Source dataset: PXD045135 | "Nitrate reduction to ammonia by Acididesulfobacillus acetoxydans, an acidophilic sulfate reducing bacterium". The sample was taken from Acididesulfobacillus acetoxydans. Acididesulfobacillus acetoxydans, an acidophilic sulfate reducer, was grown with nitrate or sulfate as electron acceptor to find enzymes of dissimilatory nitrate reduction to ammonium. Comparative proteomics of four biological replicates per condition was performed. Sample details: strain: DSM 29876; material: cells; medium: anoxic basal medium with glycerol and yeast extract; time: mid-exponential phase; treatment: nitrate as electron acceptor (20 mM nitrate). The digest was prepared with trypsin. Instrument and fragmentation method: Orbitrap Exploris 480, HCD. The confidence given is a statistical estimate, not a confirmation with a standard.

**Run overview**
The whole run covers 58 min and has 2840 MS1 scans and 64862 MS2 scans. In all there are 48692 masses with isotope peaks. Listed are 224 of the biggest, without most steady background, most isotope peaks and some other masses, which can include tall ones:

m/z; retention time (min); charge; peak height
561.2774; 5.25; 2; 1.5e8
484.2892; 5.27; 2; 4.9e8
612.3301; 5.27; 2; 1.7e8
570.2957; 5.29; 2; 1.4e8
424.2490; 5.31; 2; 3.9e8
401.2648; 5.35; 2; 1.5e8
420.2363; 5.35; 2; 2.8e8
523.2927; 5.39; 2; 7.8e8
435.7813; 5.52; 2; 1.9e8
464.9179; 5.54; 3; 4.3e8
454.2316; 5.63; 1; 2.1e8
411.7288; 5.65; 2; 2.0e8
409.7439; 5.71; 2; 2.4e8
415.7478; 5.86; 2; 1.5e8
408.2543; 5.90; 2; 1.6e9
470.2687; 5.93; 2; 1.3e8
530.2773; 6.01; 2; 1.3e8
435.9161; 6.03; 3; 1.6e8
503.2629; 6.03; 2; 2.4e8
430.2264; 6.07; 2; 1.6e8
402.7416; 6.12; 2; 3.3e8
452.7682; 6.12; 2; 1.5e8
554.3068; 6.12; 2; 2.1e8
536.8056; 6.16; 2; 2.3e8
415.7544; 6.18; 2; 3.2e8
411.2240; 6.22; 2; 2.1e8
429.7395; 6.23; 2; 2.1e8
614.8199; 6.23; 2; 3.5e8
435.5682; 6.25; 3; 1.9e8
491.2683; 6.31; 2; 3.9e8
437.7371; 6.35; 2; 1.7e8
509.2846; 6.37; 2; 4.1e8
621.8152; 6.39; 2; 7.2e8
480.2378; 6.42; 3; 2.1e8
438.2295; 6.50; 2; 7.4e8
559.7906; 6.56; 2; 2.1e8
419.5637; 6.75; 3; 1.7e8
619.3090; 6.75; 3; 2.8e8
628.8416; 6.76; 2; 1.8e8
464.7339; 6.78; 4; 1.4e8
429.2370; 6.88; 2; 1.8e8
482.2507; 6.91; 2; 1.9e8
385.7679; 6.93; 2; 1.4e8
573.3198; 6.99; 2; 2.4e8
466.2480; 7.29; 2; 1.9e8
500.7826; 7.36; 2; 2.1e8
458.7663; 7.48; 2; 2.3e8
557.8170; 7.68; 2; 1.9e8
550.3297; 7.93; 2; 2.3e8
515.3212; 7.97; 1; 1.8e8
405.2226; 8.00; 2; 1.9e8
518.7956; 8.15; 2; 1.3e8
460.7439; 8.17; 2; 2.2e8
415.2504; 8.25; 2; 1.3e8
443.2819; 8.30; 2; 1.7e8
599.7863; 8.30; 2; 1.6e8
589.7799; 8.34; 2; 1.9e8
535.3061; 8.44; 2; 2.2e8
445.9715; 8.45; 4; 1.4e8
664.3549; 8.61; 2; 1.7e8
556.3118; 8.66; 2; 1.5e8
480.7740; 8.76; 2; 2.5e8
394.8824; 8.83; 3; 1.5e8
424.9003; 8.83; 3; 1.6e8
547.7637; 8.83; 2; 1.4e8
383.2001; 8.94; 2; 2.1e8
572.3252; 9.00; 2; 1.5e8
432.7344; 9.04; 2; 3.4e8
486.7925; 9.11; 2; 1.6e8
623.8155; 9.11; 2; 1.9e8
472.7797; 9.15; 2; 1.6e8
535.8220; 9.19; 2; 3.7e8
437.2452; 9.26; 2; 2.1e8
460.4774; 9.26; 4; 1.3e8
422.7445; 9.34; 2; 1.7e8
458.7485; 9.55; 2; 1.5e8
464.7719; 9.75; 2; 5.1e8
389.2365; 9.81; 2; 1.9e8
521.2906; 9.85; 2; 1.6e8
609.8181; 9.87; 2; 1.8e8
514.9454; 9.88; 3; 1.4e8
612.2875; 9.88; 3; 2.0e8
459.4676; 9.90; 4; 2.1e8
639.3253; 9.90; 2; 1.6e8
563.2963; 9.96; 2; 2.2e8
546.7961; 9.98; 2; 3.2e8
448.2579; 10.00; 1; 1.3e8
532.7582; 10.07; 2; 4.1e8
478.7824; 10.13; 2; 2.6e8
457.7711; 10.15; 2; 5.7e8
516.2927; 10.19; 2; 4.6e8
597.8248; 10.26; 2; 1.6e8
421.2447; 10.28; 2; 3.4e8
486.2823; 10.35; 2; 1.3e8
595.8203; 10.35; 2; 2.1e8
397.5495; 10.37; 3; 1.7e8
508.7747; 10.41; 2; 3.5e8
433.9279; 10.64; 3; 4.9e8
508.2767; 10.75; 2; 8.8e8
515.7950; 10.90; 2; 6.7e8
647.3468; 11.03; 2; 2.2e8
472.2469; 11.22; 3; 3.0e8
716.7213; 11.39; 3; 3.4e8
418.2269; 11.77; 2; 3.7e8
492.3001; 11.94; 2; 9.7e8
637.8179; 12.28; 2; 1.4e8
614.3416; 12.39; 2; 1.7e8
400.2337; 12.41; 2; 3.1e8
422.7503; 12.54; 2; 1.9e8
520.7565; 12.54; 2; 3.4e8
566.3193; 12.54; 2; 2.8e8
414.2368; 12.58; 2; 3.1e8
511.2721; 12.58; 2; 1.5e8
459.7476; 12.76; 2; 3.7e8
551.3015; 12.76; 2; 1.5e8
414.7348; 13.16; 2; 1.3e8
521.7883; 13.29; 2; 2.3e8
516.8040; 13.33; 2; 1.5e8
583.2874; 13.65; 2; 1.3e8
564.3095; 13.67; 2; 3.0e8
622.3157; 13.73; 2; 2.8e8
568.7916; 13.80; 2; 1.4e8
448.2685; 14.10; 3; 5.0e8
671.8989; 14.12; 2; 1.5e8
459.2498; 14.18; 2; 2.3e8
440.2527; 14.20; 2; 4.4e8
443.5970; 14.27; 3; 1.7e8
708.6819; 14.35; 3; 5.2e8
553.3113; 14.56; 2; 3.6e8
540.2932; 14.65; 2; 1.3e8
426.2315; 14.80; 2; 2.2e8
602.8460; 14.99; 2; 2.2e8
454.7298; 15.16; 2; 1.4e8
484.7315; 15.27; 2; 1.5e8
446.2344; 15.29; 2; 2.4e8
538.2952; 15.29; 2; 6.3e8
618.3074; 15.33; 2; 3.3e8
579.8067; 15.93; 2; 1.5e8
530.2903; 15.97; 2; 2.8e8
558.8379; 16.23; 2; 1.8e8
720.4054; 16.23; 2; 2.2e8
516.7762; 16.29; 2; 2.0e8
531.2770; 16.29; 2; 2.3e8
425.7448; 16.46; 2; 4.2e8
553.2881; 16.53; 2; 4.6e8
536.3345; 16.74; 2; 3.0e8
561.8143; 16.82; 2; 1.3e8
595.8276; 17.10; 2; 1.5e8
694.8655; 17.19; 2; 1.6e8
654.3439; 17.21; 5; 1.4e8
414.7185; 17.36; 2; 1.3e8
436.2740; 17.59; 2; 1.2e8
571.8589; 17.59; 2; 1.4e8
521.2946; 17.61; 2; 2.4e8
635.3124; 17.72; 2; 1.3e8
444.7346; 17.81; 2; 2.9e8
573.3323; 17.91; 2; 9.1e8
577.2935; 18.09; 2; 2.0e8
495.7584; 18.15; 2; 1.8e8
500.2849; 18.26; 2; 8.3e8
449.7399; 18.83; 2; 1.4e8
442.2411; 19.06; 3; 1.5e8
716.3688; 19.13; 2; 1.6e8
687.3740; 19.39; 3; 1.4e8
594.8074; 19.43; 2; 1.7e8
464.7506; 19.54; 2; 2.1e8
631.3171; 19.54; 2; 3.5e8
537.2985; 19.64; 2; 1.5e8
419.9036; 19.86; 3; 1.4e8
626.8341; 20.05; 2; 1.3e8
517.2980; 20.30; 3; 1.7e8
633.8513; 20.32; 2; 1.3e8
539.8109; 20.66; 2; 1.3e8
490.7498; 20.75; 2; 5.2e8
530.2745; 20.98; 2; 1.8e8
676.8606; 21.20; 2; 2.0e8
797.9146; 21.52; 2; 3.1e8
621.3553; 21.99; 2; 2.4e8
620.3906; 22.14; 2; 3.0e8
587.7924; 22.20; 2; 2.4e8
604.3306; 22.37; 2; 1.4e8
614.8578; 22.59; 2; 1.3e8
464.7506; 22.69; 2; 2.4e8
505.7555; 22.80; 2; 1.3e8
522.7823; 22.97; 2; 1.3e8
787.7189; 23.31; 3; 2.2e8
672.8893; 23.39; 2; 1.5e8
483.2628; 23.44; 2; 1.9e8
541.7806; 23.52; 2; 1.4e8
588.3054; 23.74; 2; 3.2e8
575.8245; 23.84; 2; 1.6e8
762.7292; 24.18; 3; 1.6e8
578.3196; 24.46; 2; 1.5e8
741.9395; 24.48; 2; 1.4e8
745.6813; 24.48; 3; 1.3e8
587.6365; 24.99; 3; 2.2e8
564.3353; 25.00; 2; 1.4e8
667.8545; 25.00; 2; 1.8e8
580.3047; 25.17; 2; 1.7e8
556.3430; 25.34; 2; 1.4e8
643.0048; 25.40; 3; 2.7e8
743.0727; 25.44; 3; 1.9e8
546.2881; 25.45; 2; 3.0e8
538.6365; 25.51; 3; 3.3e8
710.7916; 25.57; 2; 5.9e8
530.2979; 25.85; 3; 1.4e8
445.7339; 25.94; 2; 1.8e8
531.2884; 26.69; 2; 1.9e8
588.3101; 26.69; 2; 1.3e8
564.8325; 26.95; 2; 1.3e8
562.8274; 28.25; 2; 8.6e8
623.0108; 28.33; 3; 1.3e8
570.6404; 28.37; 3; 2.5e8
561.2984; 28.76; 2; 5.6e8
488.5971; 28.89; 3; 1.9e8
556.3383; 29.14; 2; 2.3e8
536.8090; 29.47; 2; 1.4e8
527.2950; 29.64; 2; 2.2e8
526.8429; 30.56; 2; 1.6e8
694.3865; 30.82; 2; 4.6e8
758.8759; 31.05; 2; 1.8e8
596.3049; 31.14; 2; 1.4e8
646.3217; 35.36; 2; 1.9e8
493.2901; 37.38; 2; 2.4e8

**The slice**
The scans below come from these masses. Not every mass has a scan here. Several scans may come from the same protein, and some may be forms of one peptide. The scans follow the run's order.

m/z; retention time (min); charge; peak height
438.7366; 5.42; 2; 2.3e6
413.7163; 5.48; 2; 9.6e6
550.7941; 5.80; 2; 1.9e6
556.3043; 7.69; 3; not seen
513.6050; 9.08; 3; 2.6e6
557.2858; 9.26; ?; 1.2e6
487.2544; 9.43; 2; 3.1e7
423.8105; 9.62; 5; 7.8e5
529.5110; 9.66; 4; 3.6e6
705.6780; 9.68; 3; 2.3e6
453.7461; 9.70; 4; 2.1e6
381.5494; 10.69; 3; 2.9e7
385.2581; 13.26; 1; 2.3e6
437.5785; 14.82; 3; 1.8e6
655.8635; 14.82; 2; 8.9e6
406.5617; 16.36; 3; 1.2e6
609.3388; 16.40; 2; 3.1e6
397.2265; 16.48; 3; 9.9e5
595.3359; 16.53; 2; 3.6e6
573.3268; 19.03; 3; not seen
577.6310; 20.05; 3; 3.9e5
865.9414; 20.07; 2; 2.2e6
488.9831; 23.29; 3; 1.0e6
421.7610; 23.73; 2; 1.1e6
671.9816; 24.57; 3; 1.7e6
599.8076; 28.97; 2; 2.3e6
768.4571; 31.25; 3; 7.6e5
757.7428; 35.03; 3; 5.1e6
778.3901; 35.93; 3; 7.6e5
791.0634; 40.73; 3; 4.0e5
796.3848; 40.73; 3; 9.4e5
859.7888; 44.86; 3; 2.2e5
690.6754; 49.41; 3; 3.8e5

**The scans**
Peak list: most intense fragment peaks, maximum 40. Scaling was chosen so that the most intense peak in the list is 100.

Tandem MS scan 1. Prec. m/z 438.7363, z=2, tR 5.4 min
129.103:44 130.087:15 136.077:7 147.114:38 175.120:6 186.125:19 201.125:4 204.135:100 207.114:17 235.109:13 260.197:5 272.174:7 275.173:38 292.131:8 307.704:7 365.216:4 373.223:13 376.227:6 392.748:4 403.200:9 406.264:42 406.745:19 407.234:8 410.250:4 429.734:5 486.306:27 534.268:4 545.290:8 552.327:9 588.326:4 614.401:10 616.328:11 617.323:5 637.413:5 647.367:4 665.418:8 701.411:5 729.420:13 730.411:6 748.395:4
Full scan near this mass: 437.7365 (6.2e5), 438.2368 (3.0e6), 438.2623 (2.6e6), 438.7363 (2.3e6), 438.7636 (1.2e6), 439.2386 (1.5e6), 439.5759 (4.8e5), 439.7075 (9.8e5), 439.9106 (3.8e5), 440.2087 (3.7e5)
Leading candidate: M[Oxidation]DKLTPR (very strong, 99%)
Protein: Uroporphyrinogen decarboxylase (DEACI_1566, A0A8S0VWI6)
Annotation:
- 175.12: y1
- 272.17: y2
- 307.70: y5 2+
- 365.22: y6 2+
- 373.22: y3
- 429.73: precursor-H2O 2+
- 486.31: y4
- 614.40: y5
- 729.42: y6

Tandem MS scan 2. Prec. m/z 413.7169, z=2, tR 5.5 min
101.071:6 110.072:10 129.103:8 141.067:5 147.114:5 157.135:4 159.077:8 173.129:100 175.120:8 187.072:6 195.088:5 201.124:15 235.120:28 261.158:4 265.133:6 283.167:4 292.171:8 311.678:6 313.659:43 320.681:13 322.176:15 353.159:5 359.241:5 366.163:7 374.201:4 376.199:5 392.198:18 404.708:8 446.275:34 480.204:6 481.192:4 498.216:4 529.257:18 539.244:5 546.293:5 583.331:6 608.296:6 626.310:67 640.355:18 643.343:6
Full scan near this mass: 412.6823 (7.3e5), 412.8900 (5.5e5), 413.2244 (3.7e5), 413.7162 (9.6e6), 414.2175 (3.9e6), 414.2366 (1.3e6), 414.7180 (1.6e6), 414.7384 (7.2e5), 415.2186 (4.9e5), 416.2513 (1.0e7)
Leading candidate: TVPHMNK (very strong, 99%)
Protein: NADH oxidase (DEACI_0915, A0A8S0VW01)
Annotation:
- 110.07: immonium H
- 129.10: y1-H2O
- 147.11: y1
- 173.13: a2
- 201.12: b2
- 235.12: int. PH
- 261.16: y2
- 265.13: y4 2+
- 313.66: y5 2+
- 366.16: int. PHM
- 392.20: y3
- 404.71: precursor-H2O 2+
- 480.20: int. PHMN
- 529.26: y4
- 626.31: y5

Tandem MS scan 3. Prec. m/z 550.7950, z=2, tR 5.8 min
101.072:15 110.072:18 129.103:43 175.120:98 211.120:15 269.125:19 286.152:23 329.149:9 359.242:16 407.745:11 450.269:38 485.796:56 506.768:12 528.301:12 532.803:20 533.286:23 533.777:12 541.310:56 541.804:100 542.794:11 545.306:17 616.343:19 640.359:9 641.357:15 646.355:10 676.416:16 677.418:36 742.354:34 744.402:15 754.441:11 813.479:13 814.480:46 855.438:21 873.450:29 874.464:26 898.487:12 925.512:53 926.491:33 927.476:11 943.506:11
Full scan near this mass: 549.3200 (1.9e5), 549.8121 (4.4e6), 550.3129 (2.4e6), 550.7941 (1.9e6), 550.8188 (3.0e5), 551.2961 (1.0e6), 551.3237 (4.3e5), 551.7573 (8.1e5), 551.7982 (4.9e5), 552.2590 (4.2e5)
Leading candidate: AREQAGELAR (very strong, 99%)
Protein: Methyl-accepting chemotaxis (MCP) signaling domain protein (DEACI_0302, A0A8S0X739)
Annotation:
- 101.07: immonium Q
- 175.12: y1
- 211.12: b2-NH3
- 329.15: int. EQA
- 359.24: y3
- 506.77: y9-NH3 2+
- 545.31: y5
- 616.34: y6
- 742.35: b7
- 744.40: y7
- 855.44: b8
- 873.45: y8

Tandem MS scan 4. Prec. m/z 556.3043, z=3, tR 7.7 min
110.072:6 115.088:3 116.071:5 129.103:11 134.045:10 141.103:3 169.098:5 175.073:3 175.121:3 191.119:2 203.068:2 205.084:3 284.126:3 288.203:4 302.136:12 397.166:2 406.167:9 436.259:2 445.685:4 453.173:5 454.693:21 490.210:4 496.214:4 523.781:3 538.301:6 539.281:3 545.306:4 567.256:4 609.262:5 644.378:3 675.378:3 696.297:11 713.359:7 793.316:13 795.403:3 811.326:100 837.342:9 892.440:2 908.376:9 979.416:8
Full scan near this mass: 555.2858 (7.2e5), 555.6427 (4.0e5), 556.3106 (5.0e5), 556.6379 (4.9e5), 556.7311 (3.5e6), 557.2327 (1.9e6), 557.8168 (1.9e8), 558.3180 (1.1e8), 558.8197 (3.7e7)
Leading candidate: KLAEQSTQHVQEIR (strong, 90%)
Protein: Methyl-accepting chemotaxis (MCP) signaling domain protein (DEACI_0302, A0A8S0X739)
Annotation:
- 110.07: immonium H
- 175.12: y1
- 288.20: y2
- 545.31: y4
- 644.38: y5
- 713.36: y12 2+
Likely also present: DSGVHAEDPAD [z=2] - y1 134.05, b2 203.07, y2 205.08, y3 302.14, b5 496.21, b6 567.26, b7 696.30, b8 811.33, b9 908.38, b10 979.42

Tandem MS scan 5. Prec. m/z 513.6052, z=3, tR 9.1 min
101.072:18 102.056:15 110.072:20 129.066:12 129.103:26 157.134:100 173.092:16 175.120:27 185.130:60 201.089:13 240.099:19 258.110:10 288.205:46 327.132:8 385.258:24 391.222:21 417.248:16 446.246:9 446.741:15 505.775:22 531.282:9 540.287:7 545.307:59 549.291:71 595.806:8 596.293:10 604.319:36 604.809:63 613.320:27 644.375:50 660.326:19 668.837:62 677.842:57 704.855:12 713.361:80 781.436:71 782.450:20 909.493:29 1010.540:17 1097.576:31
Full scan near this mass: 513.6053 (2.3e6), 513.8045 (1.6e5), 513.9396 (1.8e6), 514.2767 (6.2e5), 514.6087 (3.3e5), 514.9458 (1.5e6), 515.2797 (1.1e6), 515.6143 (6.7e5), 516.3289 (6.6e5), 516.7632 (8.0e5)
Against scan 4, this peptide measures about 128.10 Da lighter. The peaks in common include scan 4's y1, y2, y4, y5 and y12 2+.
Leading candidate: LAEQSTQHVQEIR (very strong, 99%)
Protein: Methyl-accepting chemotaxis (MCP) signaling domain protein (DEACI_0302, A0A8S0X739)
Annotation:
- 101.07: immonium Q
- 102.06: immonium E
- 110.07: immonium H
- 157.13: a2
- 173.09: int. AE-CO
- 175.12: y1
- 185.13: b2
- 201.09: int. AE
- 240.10: int. EQ-H2O
- 258.11: int. EQ
- 288.21: y2
- 391.22: y6 2+
- 417.25: y3
- 446.25: y7-H2O 2+
- 446.74: y7-NH3 2+
- 505.78: y8 2+
- 540.29: y9-H2O 2+
- 545.31: y4
- 549.29: y9 2+
- 604.32: y10-H2O 2+
- 604.81: y10-NH3 2+
- 613.32: y10 2+
- 644.38: y5
- 668.84: y11-H2O 2+
- 677.84: y11 2+
- 713.36: y12 2+
- 781.44: y6
- 909.49: y7
- 1010.54: y8
- 1097.58: y9

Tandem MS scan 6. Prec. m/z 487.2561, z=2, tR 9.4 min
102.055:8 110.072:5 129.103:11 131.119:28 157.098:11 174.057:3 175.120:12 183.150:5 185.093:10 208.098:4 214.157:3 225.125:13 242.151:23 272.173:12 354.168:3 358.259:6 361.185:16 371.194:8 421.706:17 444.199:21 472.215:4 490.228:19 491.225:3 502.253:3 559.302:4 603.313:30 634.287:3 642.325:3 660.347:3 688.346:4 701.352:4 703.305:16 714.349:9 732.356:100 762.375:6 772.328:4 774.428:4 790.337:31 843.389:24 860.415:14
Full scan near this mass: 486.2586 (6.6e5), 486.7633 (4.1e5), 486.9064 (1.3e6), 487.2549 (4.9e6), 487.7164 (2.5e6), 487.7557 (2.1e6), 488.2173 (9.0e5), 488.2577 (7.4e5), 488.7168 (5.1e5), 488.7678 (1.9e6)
Leading candidate: LQEIEGER (very strong, 99%)
Protein: CoA binding domain protein (DEACI_1961, A0A8S0Y2W5)
Annotation:
- 102.06: immonium E
- 175.12: y1
- 214.16: a2
- 225.13: b2-NH3
- 242.15: b2
- 354.17: b3-NH3
- 361.19: y3
- 371.19: b3
- 421.71: y7-H2O 2+
- 472.22: y4-H2O
- 490.23: y4
- 603.31: y5
- 714.35: y6-H2O
- 732.36: y6
- 843.39: y7-NH3
- 860.42: y7

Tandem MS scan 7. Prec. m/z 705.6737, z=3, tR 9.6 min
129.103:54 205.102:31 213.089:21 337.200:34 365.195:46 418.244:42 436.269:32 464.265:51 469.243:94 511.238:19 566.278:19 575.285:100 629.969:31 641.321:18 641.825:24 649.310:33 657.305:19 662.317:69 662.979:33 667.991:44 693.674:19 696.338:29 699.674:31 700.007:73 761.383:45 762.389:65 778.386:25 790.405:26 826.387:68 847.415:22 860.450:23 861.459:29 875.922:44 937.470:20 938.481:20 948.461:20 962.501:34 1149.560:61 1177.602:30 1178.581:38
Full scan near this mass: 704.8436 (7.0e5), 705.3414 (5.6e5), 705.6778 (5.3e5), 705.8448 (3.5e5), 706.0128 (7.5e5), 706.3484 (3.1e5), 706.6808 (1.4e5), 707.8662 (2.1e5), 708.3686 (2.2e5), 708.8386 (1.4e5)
Leading candidate: LGGHVNEASTPDFKEDDRK (strong, 90%)
Protein: NADH oxidase (DEACI_0915, A0A8S0VW01)
Annotation:
- 129.10: y1-H2O
- 213.09: int. PD
- 337.20: a4
- 365.20: b4
- 418.24: y3
- 436.27: a5
- 464.27: b5
- 469.24: y7 2+
- 566.28: y9-H2O 2+
- 575.29: y9 2+
- 629.97: y16 3+
- 662.32: y5
- 699.67: precursor-H2O 3+
- 700.01: precursor-NH3 3+
- 778.39: b8
- 790.41: y6
- 826.39: y14 2+
- 847.42: b9-H2O
- 875.92: y15 2+
- 948.46: b10-H2O
- 1149.56: y9

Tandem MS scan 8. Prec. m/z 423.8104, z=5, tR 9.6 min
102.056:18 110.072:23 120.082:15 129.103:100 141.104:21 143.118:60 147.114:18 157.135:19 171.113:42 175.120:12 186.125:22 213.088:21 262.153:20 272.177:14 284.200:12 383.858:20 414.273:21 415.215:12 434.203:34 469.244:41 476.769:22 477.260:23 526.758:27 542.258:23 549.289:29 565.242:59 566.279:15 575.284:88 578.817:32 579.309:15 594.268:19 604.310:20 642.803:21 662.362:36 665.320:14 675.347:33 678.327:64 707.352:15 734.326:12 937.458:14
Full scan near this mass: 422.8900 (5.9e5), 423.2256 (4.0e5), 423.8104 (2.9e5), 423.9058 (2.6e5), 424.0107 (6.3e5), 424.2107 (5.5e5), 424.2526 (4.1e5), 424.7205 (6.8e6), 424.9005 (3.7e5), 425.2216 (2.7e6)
Leading candidate: LGGHVNEASTPDFKEDDRK (strong, 90%)
Protein: NADH oxidase (DEACI_0915, A0A8S0VW01)
Annotation:
- 102.06: immonium E
- 110.07: immonium H
- 120.08: immonium F
- 129.10: y1-H2O
- 143.12: a2
- 147.11: y1
- 171.11: b2
- 383.86: y9 3+
- 469.24: y7 2+
- 526.76: y8 2+
- 566.28: y9-H2O 2+
- 575.28: y9 2+
- 707.35: b7
Likely also present: AVIMGDSR [z=2] - y1 175.12, y2 262.15, b3 284.20, y4 434.20, y5 565.24, y6 678.33

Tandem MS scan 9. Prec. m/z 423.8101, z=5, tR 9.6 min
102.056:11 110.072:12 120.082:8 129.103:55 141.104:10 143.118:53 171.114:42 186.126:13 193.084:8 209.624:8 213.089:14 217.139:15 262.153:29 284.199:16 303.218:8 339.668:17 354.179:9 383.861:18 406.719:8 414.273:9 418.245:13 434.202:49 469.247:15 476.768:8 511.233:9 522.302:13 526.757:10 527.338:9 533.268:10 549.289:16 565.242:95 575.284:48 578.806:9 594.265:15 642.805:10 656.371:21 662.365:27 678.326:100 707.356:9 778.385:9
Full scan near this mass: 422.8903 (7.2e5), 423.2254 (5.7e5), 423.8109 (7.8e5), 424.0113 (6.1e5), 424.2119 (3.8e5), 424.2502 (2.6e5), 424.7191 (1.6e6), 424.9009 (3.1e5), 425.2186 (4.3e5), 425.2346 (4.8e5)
The same precursor as scan 8 and at about the same time. Recurring here: scan 8's b2, b7, y7 2+, y8 2+, y9 2+ and y9 3+.
Leading candidate: LGGHVNEASTPDFKEDDRK (very strong, 99%)
Protein: NADH oxidase (DEACI_0915, A0A8S0VW01)
Annotation:
- 102.06: immonium E
- 110.07: immonium H
- 120.08: immonium F
- 129.10: y1-H2O
- 143.12: a2
- 171.11: b2
- 209.62: y3 2+
- 303.22: y2
- 354.18: b7 2+
- 383.86: y9 3+
- 418.25: y3
- 469.25: y7 2+
- 526.76: y8 2+
- 533.27: y4
- 575.28: y9 2+
- 707.36: b7
- 778.39: b8
Likely also present: AVIMGDSR [z=2] - y2 262.15, b3 284.20, y4 434.20, y5 565.24, y6 678.33

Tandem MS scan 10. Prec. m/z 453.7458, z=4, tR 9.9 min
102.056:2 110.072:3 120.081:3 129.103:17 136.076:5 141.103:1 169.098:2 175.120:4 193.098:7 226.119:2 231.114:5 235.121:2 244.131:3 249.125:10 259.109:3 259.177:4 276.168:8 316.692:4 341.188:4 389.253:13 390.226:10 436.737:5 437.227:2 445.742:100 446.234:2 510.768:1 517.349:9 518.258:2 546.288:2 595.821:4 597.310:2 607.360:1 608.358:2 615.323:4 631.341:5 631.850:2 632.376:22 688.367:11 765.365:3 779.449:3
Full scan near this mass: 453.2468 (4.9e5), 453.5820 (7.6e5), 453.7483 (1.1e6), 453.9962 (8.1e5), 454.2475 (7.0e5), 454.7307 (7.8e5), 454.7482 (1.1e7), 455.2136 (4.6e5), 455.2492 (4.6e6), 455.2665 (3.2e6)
Leading candidate: no confident match

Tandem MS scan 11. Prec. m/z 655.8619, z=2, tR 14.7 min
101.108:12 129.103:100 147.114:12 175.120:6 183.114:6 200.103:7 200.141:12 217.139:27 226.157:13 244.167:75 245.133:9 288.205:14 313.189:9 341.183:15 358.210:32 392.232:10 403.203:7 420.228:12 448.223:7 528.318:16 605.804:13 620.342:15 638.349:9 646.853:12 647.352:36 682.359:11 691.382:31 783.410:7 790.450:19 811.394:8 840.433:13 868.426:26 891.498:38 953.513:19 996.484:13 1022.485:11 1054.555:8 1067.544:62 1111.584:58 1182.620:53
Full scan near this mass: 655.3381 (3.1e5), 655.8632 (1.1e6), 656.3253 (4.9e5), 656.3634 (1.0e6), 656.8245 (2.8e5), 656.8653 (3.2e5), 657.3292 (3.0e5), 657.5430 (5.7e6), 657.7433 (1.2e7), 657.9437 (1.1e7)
Leading candidate: KAGYTVYGINPK (very strong, 99%)
Protein: CoA binding domain protein (DEACI_1961, A0A8S0Y2W5)
Annotation:
- 101.11: a1
- 129.10: y1-H2O
- 147.11: y1
- 183.11: b2-NH3
- 200.14: b2
- 226.16: y2-H2O
- 244.17: y2
- 341.18: y3-NH3
- 358.21: y3
- 392.23: a4
- 403.20: b4-NH3
- 420.23: b4
- 448.22: int. YGIN
- 528.32: y5
- 620.34: b6
- 646.85: precursor-H2O 2+
- 647.35: precursor-NH3 2+
- 691.38: y6
- 783.41: b7
- 790.45: y7
- 840.43: b8
- 891.50: y8
- 953.51: b9
- 1054.56: y9
- 1111.58: y10
- 1182.62: y11
Likely also present: MIAQGETVSYGR [z=2] - y1 175.12, b2 245.13, y6 682.36, y7 811.39, y8 868.43, y9 996.48

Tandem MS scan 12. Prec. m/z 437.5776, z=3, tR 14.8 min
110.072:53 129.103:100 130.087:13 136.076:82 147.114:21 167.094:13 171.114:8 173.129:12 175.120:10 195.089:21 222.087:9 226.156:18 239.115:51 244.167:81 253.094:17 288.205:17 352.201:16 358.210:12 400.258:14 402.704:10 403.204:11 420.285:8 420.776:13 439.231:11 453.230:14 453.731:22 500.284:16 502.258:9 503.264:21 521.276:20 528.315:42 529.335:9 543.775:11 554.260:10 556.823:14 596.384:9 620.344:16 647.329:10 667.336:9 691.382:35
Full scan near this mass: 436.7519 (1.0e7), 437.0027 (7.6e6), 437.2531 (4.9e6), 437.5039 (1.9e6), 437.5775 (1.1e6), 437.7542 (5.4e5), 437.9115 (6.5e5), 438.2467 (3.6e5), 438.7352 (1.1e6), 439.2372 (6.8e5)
Same neutral mass as scan 11, in a different charge state and at about the same time. Shared peaks include scan 11's b6, y1, y2, y3, y5 and y6.
Leading candidate: KAGYTVYGINPK (very strong, 99%)
Protein: CoA binding domain protein (DEACI_1961, A0A8S0Y2W5)
Annotation:
- 129.10: y1-H2O
- 130.09: y1-NH3
- 136.08: immonium Y
- 147.11: y1
- 226.16: y2-H2O
- 244.17: y2
- 358.21: y3
- 403.20: b4-NH3
- 503.26: b5-H2O
- 521.28: b5
- 528.32: y5
- 620.34: b6
- 691.38: y6

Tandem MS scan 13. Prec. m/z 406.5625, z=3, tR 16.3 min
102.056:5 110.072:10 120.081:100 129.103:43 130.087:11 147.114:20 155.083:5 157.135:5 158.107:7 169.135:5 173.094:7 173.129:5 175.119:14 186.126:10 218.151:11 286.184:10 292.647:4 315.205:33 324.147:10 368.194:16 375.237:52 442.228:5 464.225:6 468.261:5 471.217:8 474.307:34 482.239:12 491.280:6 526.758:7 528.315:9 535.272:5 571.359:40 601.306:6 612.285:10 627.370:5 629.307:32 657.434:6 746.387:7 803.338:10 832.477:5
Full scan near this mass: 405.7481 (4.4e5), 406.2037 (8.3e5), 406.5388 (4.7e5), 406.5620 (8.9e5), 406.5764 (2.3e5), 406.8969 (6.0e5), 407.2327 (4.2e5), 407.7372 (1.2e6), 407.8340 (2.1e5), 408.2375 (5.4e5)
Leading candidate: EAGKNFPVSLR (very strong, 99%)
Protein: NADH oxidase (DEACI_0915, A0A8S0VW01)
Annotation:
- 102.06: a1
- 120.08: immonium F
- 173.09: a2
- 175.12: y1
- 186.13: int. GK
- 286.18: y5 2+
- 368.19: b4-H2O
- 375.24: y3
- 474.31: y4
- 482.24: b5-H2O
- 571.36: y5
- 629.31: b6-H2O
- 832.48: y7

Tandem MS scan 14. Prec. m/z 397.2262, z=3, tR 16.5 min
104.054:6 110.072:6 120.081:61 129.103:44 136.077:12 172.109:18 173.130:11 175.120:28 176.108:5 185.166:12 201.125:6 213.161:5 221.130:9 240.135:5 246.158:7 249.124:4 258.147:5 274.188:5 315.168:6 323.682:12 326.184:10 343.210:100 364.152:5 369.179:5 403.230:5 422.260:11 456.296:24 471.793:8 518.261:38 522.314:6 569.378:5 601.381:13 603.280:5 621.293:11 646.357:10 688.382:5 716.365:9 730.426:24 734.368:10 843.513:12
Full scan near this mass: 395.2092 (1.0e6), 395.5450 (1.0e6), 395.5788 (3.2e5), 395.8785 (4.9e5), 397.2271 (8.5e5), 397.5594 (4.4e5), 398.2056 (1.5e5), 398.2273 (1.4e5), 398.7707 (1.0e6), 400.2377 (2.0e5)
Leading candidate: EKEYALLPAR (very strong, 99%)
Protein: NADH oxidase (DEACI_0915, A0A8S0VW01)
Annotation:
- 136.08: immonium Y
- 172.11: y3 2+
- 175.12: y1
- 240.14: b2-H2O
- 246.16: y2
- 258.15: b2
- 326.18: y3-NH3
- 343.21: y3
- 364.15: int. EYA
- 369.18: b3-H2O
- 456.30: y4
- 569.38: y5
- 603.28: b5-H2O
- 621.29: b5
- 716.37: b6-H2O
- 734.37: b6

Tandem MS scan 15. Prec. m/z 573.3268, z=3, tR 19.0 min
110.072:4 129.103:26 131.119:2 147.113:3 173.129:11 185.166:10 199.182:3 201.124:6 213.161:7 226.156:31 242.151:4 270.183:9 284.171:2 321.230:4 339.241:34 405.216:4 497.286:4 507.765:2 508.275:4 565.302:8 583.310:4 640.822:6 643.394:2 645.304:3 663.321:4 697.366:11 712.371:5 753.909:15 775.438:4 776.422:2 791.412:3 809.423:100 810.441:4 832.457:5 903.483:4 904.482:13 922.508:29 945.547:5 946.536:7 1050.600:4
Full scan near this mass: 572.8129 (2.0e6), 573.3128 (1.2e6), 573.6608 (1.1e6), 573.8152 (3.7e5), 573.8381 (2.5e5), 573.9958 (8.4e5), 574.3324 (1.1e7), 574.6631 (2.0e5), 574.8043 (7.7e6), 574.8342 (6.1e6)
Leading candidate: unknown

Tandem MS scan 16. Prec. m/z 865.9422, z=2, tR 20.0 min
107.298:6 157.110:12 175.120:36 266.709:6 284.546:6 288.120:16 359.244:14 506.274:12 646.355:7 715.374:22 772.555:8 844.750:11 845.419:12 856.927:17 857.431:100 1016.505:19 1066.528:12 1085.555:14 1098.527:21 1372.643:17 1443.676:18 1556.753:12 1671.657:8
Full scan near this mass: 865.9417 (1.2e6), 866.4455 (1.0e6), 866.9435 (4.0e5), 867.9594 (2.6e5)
Leading candidate: RIWMQPGSESAEAIR (strong, 90%)
Protein: CoA binding domain protein (DEACI_1961, A0A8S0Y2W5)
Annotation:
- 157.11: y1-H2O
- 175.12: y1
- 288.12: int. ESA
- 359.24: y3
- 646.36: y6
- 715.37: b5
- 857.43: precursor-NH3 2+
- 1016.51: y10
- 1372.64: b12
- 1443.68: b13
- 1556.75: b14

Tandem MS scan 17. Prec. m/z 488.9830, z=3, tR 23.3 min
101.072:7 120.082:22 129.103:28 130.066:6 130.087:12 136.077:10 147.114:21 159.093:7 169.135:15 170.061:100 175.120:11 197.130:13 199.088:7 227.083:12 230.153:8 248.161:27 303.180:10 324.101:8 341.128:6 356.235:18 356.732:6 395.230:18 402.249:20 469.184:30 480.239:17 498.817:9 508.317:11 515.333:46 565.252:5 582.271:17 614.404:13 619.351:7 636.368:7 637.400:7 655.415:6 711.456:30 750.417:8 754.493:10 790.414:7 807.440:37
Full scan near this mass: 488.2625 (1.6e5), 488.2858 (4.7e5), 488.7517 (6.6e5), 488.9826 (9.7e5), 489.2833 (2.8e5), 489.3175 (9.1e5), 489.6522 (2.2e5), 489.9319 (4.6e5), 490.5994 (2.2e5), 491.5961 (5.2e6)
Leading candidate: LKQVVSVPVIVAGR (very strong, 99%)
Protein: NADH oxidase (DEACI_0915, A0A8S0VW01)
Annotation:
- 101.07: immonium Q
- 175.12: y1
- 303.18: y3
- 356.24: y7 2+
- 402.25: y4
- 498.82: y10 2+
- 515.33: y5
- 614.40: y6
- 655.42: b6
- 711.46: y7
- 754.49: b7

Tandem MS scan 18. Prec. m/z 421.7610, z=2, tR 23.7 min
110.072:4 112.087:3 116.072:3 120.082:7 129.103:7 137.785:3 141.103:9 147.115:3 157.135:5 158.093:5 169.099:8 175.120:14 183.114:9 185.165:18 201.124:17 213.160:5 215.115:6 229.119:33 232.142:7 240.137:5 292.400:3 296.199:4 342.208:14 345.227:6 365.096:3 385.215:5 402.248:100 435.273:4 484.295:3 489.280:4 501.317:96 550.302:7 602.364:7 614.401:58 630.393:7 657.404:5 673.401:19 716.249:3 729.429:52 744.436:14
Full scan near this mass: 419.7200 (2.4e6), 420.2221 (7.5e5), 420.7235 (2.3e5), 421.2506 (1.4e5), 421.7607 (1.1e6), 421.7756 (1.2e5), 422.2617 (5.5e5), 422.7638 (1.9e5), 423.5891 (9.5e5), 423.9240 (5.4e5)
Leading candidate: LDIVGIGR (very strong, 99%)
Protein: NADH oxidase (DEACI_0915, A0A8S0VW01)
Annotation:
- 112.09: immonium R-NH3
- 158.09: y1-NH3
- 175.12: y1
- 185.17: int. IV-CO
- 201.12: a2
- 213.16: int. IV
- 215.12: y2-NH3
- 229.12: b2
- 232.14: y2
- 342.21: b3
- 345.23: y3
- 402.25: y4
- 484.30: y5-NH3
- 501.32: y5
- 614.40: y6
- 729.43: y7

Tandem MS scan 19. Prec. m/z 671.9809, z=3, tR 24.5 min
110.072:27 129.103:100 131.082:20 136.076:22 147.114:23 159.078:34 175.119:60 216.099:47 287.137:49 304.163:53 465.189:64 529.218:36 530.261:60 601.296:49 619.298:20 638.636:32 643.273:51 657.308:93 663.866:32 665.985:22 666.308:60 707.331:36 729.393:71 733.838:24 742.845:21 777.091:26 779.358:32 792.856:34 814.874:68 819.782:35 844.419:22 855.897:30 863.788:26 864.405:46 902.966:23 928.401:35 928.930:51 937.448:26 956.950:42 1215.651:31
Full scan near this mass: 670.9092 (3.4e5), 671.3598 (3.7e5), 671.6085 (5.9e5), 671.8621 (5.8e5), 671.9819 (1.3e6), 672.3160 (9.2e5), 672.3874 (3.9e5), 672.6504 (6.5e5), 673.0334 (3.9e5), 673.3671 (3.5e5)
Leading candidate: TGGAVATAFDQIDKAPEER, carrying a calcium ion in place of two protons (+37.947 Da) at an undetermined site (strong, 90%)
Protein: Elongation factor Tu (tuf, A0A8S0W6T7)
Annotation:
- 131.08: a2
- 159.08: b2
- 175.12: y1
- 216.10: b3
- 287.14: b4
- 304.16: y2
- 530.26: y4
- 601.30: y5
- 665.99: precursor-H2O 3+
- 666.31: precursor-NH3 3+
- 707.33: b14 2+
- 729.39: y6
- 733.84: b15-H2O 2+
- 742.85: b15 2+
- 779.36: y13 2+
- 814.87: y14 2+
- 844.42: y7
- 855.90: b17 2+
- 864.41: y15 2+
- 956.95: y18 2+

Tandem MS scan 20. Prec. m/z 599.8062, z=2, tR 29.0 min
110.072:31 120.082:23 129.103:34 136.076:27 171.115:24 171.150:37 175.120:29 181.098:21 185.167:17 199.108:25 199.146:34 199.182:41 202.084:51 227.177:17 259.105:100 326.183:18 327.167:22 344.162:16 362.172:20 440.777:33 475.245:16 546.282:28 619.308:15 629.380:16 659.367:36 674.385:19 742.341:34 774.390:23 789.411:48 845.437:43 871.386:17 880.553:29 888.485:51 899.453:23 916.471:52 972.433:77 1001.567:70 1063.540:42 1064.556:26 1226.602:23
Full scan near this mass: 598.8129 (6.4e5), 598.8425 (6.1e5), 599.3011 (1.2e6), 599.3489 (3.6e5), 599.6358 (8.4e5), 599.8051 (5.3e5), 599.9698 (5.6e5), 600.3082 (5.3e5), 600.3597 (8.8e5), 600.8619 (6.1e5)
Leading candidate: LLTETMGFMR (strong, 90%)
Protein: Methyl-accepting chemotaxis (MCP) signaling domain protein (DEACI_0302, A0A8S0X739)
Annotation:
- 120.08: immonium F
- 175.12: y1
- 199.18: a2
- 227.18: b2
- 742.34: y6
- 871.39: y7
- 972.43: y8
Likely also present: SNGIPTYFAADIAYHR [z=3] - b2 202.08, b3 259.11, y3 475.25, y4 546.28, y5 659.37, y6 774.39, y8 916.47, y9 1063.54, y10 1226.60

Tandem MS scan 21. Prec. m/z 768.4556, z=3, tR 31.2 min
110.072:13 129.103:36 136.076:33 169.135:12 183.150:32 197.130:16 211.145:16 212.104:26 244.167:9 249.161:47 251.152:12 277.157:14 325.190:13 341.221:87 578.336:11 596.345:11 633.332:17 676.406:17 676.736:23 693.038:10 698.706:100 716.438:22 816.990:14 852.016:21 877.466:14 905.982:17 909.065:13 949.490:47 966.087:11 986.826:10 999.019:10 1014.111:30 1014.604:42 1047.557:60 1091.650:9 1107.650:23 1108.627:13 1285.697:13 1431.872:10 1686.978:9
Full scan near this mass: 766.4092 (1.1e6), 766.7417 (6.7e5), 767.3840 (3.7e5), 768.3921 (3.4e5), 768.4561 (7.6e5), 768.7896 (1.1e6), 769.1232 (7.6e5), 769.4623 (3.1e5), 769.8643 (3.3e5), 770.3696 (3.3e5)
Leading candidate: IYPNLASLPVKPDAVSVVVPPK (strong, 90%)
Protein: CoA binding domain protein (DEACI_1961, A0A8S0Y2W5)
Annotation:
- 129.10: y1-H2O
- 136.08: immonium Y
- 244.17: y2
- 249.16: a2
- 277.16: b2
- 325.19: int. PNL
- 341.22: y3
- 596.35: int. PNLASL
- 676.41: y20 3+
- 676.74: y20 3+ isotope
- 716.44: y14 2+
- 852.02: y17 2+
- 1014.11: y20 2+
- 1014.60: y20 2+ isotope
- 1107.65: y11
- 1431.87: y14

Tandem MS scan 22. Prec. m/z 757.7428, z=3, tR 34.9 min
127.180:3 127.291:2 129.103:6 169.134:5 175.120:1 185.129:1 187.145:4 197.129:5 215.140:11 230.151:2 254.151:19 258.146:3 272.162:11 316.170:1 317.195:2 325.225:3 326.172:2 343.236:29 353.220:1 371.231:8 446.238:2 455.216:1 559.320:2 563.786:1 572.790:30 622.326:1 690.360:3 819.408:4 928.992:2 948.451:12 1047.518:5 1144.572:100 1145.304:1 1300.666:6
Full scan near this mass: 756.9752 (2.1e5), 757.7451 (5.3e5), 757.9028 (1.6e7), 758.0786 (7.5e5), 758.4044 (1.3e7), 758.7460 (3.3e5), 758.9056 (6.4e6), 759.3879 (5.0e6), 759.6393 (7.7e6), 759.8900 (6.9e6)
Leading candidate: IAMVPMANLGLVTPEGSWTKR (weak, 60%)
Protein: NADH oxidase (DEACI_0915, A0A8S0VW01), if the peptide is right
Annotation:
- 175.12: y1
- 185.13: b2
- 316.17: b3
- 928.99: y17 2+
Likely also present: LTGVPVEEMLEAAR [z=2] - b2 215.14, b3 272.16, y3 317.20, b4 371.23, y4 446.24, y5 559.32, y6 690.36, y7 819.41, y8 948.45, y9 1047.52, y10 1144.57

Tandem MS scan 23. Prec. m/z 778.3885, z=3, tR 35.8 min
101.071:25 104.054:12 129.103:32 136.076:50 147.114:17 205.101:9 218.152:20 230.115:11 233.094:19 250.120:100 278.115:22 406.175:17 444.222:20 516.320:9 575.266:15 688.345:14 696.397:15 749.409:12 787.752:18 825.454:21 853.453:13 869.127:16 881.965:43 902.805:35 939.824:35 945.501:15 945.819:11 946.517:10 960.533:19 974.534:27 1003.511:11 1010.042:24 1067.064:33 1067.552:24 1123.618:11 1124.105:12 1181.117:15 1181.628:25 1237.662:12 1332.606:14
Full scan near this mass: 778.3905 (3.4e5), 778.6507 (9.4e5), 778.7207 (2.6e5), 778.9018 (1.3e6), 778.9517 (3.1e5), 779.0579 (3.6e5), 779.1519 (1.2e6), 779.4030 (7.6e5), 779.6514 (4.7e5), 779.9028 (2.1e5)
Leading candidate: TTDVTGVITLPEGTEMIMPGDR (weak, 60%)
Protein: Elongation factor Tu (tuf, A0A8S0W6T7), if the peptide is right
Annotation:
- 104.05: immonium M
- 444.22: y4
- 575.27: b6
- 688.35: y6
- 1332.61: y12

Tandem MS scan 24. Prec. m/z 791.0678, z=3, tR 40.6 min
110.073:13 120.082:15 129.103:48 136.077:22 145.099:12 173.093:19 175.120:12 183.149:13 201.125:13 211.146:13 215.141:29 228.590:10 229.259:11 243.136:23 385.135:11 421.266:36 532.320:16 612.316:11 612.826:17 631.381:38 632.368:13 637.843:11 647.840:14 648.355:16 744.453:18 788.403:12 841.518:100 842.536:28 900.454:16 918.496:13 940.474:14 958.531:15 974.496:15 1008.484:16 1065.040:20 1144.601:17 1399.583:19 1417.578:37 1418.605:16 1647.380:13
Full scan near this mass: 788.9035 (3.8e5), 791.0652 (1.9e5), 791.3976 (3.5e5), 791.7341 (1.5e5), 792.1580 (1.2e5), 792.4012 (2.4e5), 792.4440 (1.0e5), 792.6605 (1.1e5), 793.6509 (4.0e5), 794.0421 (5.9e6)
Leading candidate: ELLSEYEFPGDDIPIVAGSGLK with a sodium ion in place of a proton (+21.982 Da); the site is not settled (weak, 40%)
Protein: Elongation factor Tu (tuf, A0A8S0W6T7), if the peptide is right
Annotation:
- 120.08: immonium F
- 129.10: y1-H2O
- 136.08: immonium Y
- 183.15: int. IP-CO
- 201.13: int. LS
- 211.15: int. IP
- 215.14: a2
- 243.14: b2
- 385.14: int. PGDD
- 421.27: y9 2+
- 532.32: y6
- 612.83: y13-NH3 2+
- 631.38: y7
- 744.45: y8
- 841.52: y9
- 900.45: y17 2+
- 1008.48: y19 2+
- 1065.04: y20 2+
- 1399.58: b12-H2O
- 1417.58: b12

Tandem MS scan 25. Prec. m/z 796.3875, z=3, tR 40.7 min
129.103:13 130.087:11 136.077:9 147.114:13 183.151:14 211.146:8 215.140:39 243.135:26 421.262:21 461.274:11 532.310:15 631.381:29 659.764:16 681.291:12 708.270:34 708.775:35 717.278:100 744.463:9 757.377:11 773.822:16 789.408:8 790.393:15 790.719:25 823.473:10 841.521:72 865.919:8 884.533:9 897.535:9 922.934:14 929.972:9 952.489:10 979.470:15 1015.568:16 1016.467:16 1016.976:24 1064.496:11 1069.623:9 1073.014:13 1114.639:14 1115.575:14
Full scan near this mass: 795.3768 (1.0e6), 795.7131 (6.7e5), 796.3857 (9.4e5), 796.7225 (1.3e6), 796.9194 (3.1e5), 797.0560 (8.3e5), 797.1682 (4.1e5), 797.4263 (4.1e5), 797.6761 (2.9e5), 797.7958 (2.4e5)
Leading candidate: ELLSEYEFPGDDIPIVAGSGLK and a calcium ion in place of two protons (+37.947 Da), position not fixed by the fragments (weak, 40%)
Protein: Elongation factor Tu (tuf, A0A8S0W6T7), if the peptide is right
Annotation:
- 129.10: y1-H2O
- 130.09: y1-NH3
- 136.08: immonium Y
- 147.11: y1
- 183.15: int. IP-CO
- 211.15: int. IP
- 215.14: a2
- 243.14: b2
- 421.26: y9 2+
- 461.27: y5
- 532.31: y6
- 631.38: y7
- 744.46: y8
- 790.72: precursor-NH3 3+
- 841.52: y9
- 1016.47: y19 2+
- 1016.98: y19 2+ isotope
- 1064.50: y20-NH3 2+
- 1069.62: y11
- 1073.01: y20 2+

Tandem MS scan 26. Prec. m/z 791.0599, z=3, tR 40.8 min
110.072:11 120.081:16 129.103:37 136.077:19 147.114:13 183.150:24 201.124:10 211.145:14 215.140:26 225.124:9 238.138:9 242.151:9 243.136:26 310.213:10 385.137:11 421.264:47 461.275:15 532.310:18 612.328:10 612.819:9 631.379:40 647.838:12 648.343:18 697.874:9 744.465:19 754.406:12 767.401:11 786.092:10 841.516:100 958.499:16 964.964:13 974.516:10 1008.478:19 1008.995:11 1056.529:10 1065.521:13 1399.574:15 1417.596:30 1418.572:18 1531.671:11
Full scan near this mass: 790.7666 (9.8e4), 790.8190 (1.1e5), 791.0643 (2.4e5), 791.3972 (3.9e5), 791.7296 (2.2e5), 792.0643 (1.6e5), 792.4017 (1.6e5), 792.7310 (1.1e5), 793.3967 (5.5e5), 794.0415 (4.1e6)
Leading candidate: ELLSEYEFPGDDIPIVAGSGLK and a sodium ion in place of a proton (+21.982 Da), position not fixed by the fragments (strong, 90%)
Protein: Elongation factor Tu (tuf, A0A8S0W6T7)
Annotation:
- 120.08: immonium F
- 129.10: y1-H2O
- 136.08: immonium Y
- 147.11: y1
- 183.15: int. IP-CO
- 201.12: int. LS
- 211.15: int. IP
- 215.14: a2
- 225.12: b2-H2O
- 243.14: b2
- 310.21: int. PIV
- 421.26: y9 2+
- 461.28: y5
- 532.31: y6
- 631.38: y7
- 744.47: y8
- 754.41: y15 2+
- 841.52: y9
- 964.96: y18 2+
- 1008.48: y19 2+
- 1056.53: y20-NH3 2+
- 1399.57: b12-H2O
- 1417.60: b12

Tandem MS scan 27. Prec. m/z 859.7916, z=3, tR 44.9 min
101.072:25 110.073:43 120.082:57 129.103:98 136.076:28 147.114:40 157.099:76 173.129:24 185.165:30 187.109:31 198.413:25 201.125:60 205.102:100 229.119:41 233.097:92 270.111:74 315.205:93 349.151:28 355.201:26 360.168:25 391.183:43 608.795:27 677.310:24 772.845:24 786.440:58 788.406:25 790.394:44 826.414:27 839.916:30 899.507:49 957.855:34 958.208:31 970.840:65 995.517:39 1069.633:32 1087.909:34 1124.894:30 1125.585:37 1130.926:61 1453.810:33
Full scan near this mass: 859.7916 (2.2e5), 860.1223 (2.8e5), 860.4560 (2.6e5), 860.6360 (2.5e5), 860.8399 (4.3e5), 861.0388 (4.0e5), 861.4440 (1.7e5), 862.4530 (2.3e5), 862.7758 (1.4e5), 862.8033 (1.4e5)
Leading candidate: PGDIQEFLSHPTWAVIGVSLDPAK (strong, 90%)
Protein: CoA binding domain protein (DEACI_1961, A0A8S0Y2W5)
Annotation:
- 101.07: immonium Q
- 110.07: immonium H
- 120.08: immonium F
- 129.10: y1-H2O
- 147.11: y1
- 201.13: y2-NH3
- 270.11: b3
- 315.21: y3
- 786.44: y8
- 790.39: b14 2+
- 839.92: b15 2+
- 1069.63: y11
- 1453.81: y14

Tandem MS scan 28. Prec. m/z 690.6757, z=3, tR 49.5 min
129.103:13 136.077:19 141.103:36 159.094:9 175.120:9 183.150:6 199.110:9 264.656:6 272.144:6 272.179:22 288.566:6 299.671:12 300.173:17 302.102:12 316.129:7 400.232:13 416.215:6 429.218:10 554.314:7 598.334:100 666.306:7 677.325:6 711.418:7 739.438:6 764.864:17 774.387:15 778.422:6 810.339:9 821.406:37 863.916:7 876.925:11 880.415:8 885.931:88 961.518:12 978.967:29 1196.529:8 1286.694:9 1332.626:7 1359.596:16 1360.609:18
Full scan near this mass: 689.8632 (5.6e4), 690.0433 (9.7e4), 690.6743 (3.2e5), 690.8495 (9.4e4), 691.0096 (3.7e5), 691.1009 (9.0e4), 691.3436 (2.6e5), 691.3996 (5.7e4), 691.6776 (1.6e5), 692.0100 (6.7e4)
Leading candidate: IWELMDAIDSYIPTPQR and a sodium ion in place of a proton (+21.982 Da), position not fixed by the fragments (strong, 90%)
Protein: Elongation factor Tu (tuf, A0A8S0W6T7)
Annotation:
- 136.08: immonium Y
- 159.09: immonium W
- 175.12: y1
- 199.11: int. PT
- 272.18: a2
- 299.67: y5 2+
- 300.17: b2
- 316.13: int. WE
- 400.23: y3
- 429.22: b3
- 598.33: y5
- 711.42: y6
- 764.86: y13 2+
- 821.41: y14 2+
- 876.93: y15-H2O 2+
- 885.93: y15 2+
- 961.52: y8
- 978.97: y16 2+
- 1196.53: b10
- 1359.60: b11
- 1360.61: b11 isotope

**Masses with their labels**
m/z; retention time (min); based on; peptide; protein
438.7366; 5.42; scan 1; M[Oxidation]DKLTPR; Uroporphyrinogen decarboxylase (A0A8S0VWI6)
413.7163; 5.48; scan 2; TVPHMNK; NADH oxidase (A0A8S0VW01)
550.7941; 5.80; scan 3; AREQAGELAR; Methyl-accepting chemotaxis (MCP) signaling domain protein (A0A8S0X739)
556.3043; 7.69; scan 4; KLAEQSTQHVQEIR; Methyl-accepting chemotaxis (MCP) signaling domain protein (A0A8S0X739)
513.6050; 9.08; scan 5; LAEQSTQHVQEIR; Methyl-accepting chemotaxis (MCP) signaling domain protein (A0A8S0X739)
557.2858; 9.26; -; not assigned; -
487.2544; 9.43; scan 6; LQEIEGER; CoA binding domain protein (A0A8S0Y2W5)
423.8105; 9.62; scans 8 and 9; LGGHVNEASTPDFKEDDRK; NADH oxidase (A0A8S0VW01)
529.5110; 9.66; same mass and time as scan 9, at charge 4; LGGHVNEASTPDFKEDDRK; NADH oxidase (A0A8S0VW01)
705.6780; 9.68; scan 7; LGGHVNEASTPDFKEDDRK; NADH oxidase (A0A8S0VW01)
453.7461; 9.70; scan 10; not assigned; -
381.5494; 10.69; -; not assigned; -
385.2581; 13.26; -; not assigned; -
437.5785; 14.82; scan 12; KAGYTVYGINPK; CoA binding domain protein (A0A8S0Y2W5)
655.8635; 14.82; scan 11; KAGYTVYGINPK; CoA binding domain protein (A0A8S0Y2W5)
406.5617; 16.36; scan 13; EAGKNFPVSLR; NADH oxidase (A0A8S0VW01)
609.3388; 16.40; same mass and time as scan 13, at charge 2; EAGKNFPVSLR; NADH oxidase (A0A8S0VW01)
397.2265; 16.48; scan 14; EKEYALLPAR; NADH oxidase (A0A8S0VW01)
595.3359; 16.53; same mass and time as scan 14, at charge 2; EKEYALLPAR; NADH oxidase (A0A8S0VW01)
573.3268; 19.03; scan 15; not assigned; -
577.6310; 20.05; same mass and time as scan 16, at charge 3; RIWMQPGSESAEAIR; CoA binding domain protein (A0A8S0Y2W5)
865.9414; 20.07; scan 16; RIWMQPGSESAEAIR; CoA binding domain protein (A0A8S0Y2W5)
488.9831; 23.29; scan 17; LKQVVSVPVIVAGR; NADH oxidase (A0A8S0VW01)
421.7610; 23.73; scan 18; LDIVGIGR; NADH oxidase (A0A8S0VW01)
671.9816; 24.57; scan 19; TGGAVATAFDQIDKAPEER + a calcium ion in place of two protons (+37.947 Da) (site open); tuf
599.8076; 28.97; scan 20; LLTETMGFMR; Methyl-accepting chemotaxis (MCP) signaling domain protein (A0A8S0X739)
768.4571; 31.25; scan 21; IYPNLASLPVKPDAVSVVVPPK; CoA binding domain protein (A0A8S0Y2W5)
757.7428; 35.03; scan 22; IAMVPMANLGLVTPEGSWTKR (uncertain); NADH oxidase (A0A8S0VW01), if the peptide is right
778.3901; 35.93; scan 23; TTDVTGVITLPEGTEMIMPGDR (uncertain); tuf, if the peptide is right
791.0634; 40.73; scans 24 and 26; ELLSEYEFPGDDIPIVAGSGLK + a sodium ion in place of a proton (+21.982 Da) (site open); tuf
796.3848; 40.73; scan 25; ELLSEYEFPGDDIPIVAGSGLK with a calcium ion in place of two protons (+37.947 Da); the site is not settled (only a guess); tuf, if the peptide is right
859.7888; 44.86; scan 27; PGDIQEFLSHPTWAVIGVSLDPAK; CoA binding domain protein (A0A8S0Y2W5)
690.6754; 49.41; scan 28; IWELMDAIDSYIPTPQR + a sodium ion in place of a proton (+21.982 Da) (site open); tuf

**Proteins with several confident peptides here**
- Scans 2, 7, 8, 9, 13, 14, 17 and 18: 6 peptides of NADH oxidase (DEACI_0915, A0A8S0VW01). These scans cover residues 216-226, 302-315, 331-338, 389-398, 435-453 and 564-570 of its 665 residues. Scan 22 may belong here too.
- Scans 3, 4, 5 and 20: 4 peptides of Methyl-accepting chemotaxis (MCP) signaling domain protein (DEACI_0302, A0A8S0X739). These scans cover residues 174-183, 201-210 and 274-287 of its 566 residues.
- Scans 6, 11, 12, 16, 21 and 27: 5 peptides of CoA binding domain protein (DEACI_1961, A0A8S0Y2W5). These scans cover residues 2-25, 36-77 and 93-107 of its 132 residues.
- Scans 19, 26 and 28: 3 peptides of Elongation factor Tu (tuf, A0A8S0W6T7). These scans cover residues 39-57, 156-177 and 194-210 of its 400 residues. Scans 23, 24 and 25 may belong here too.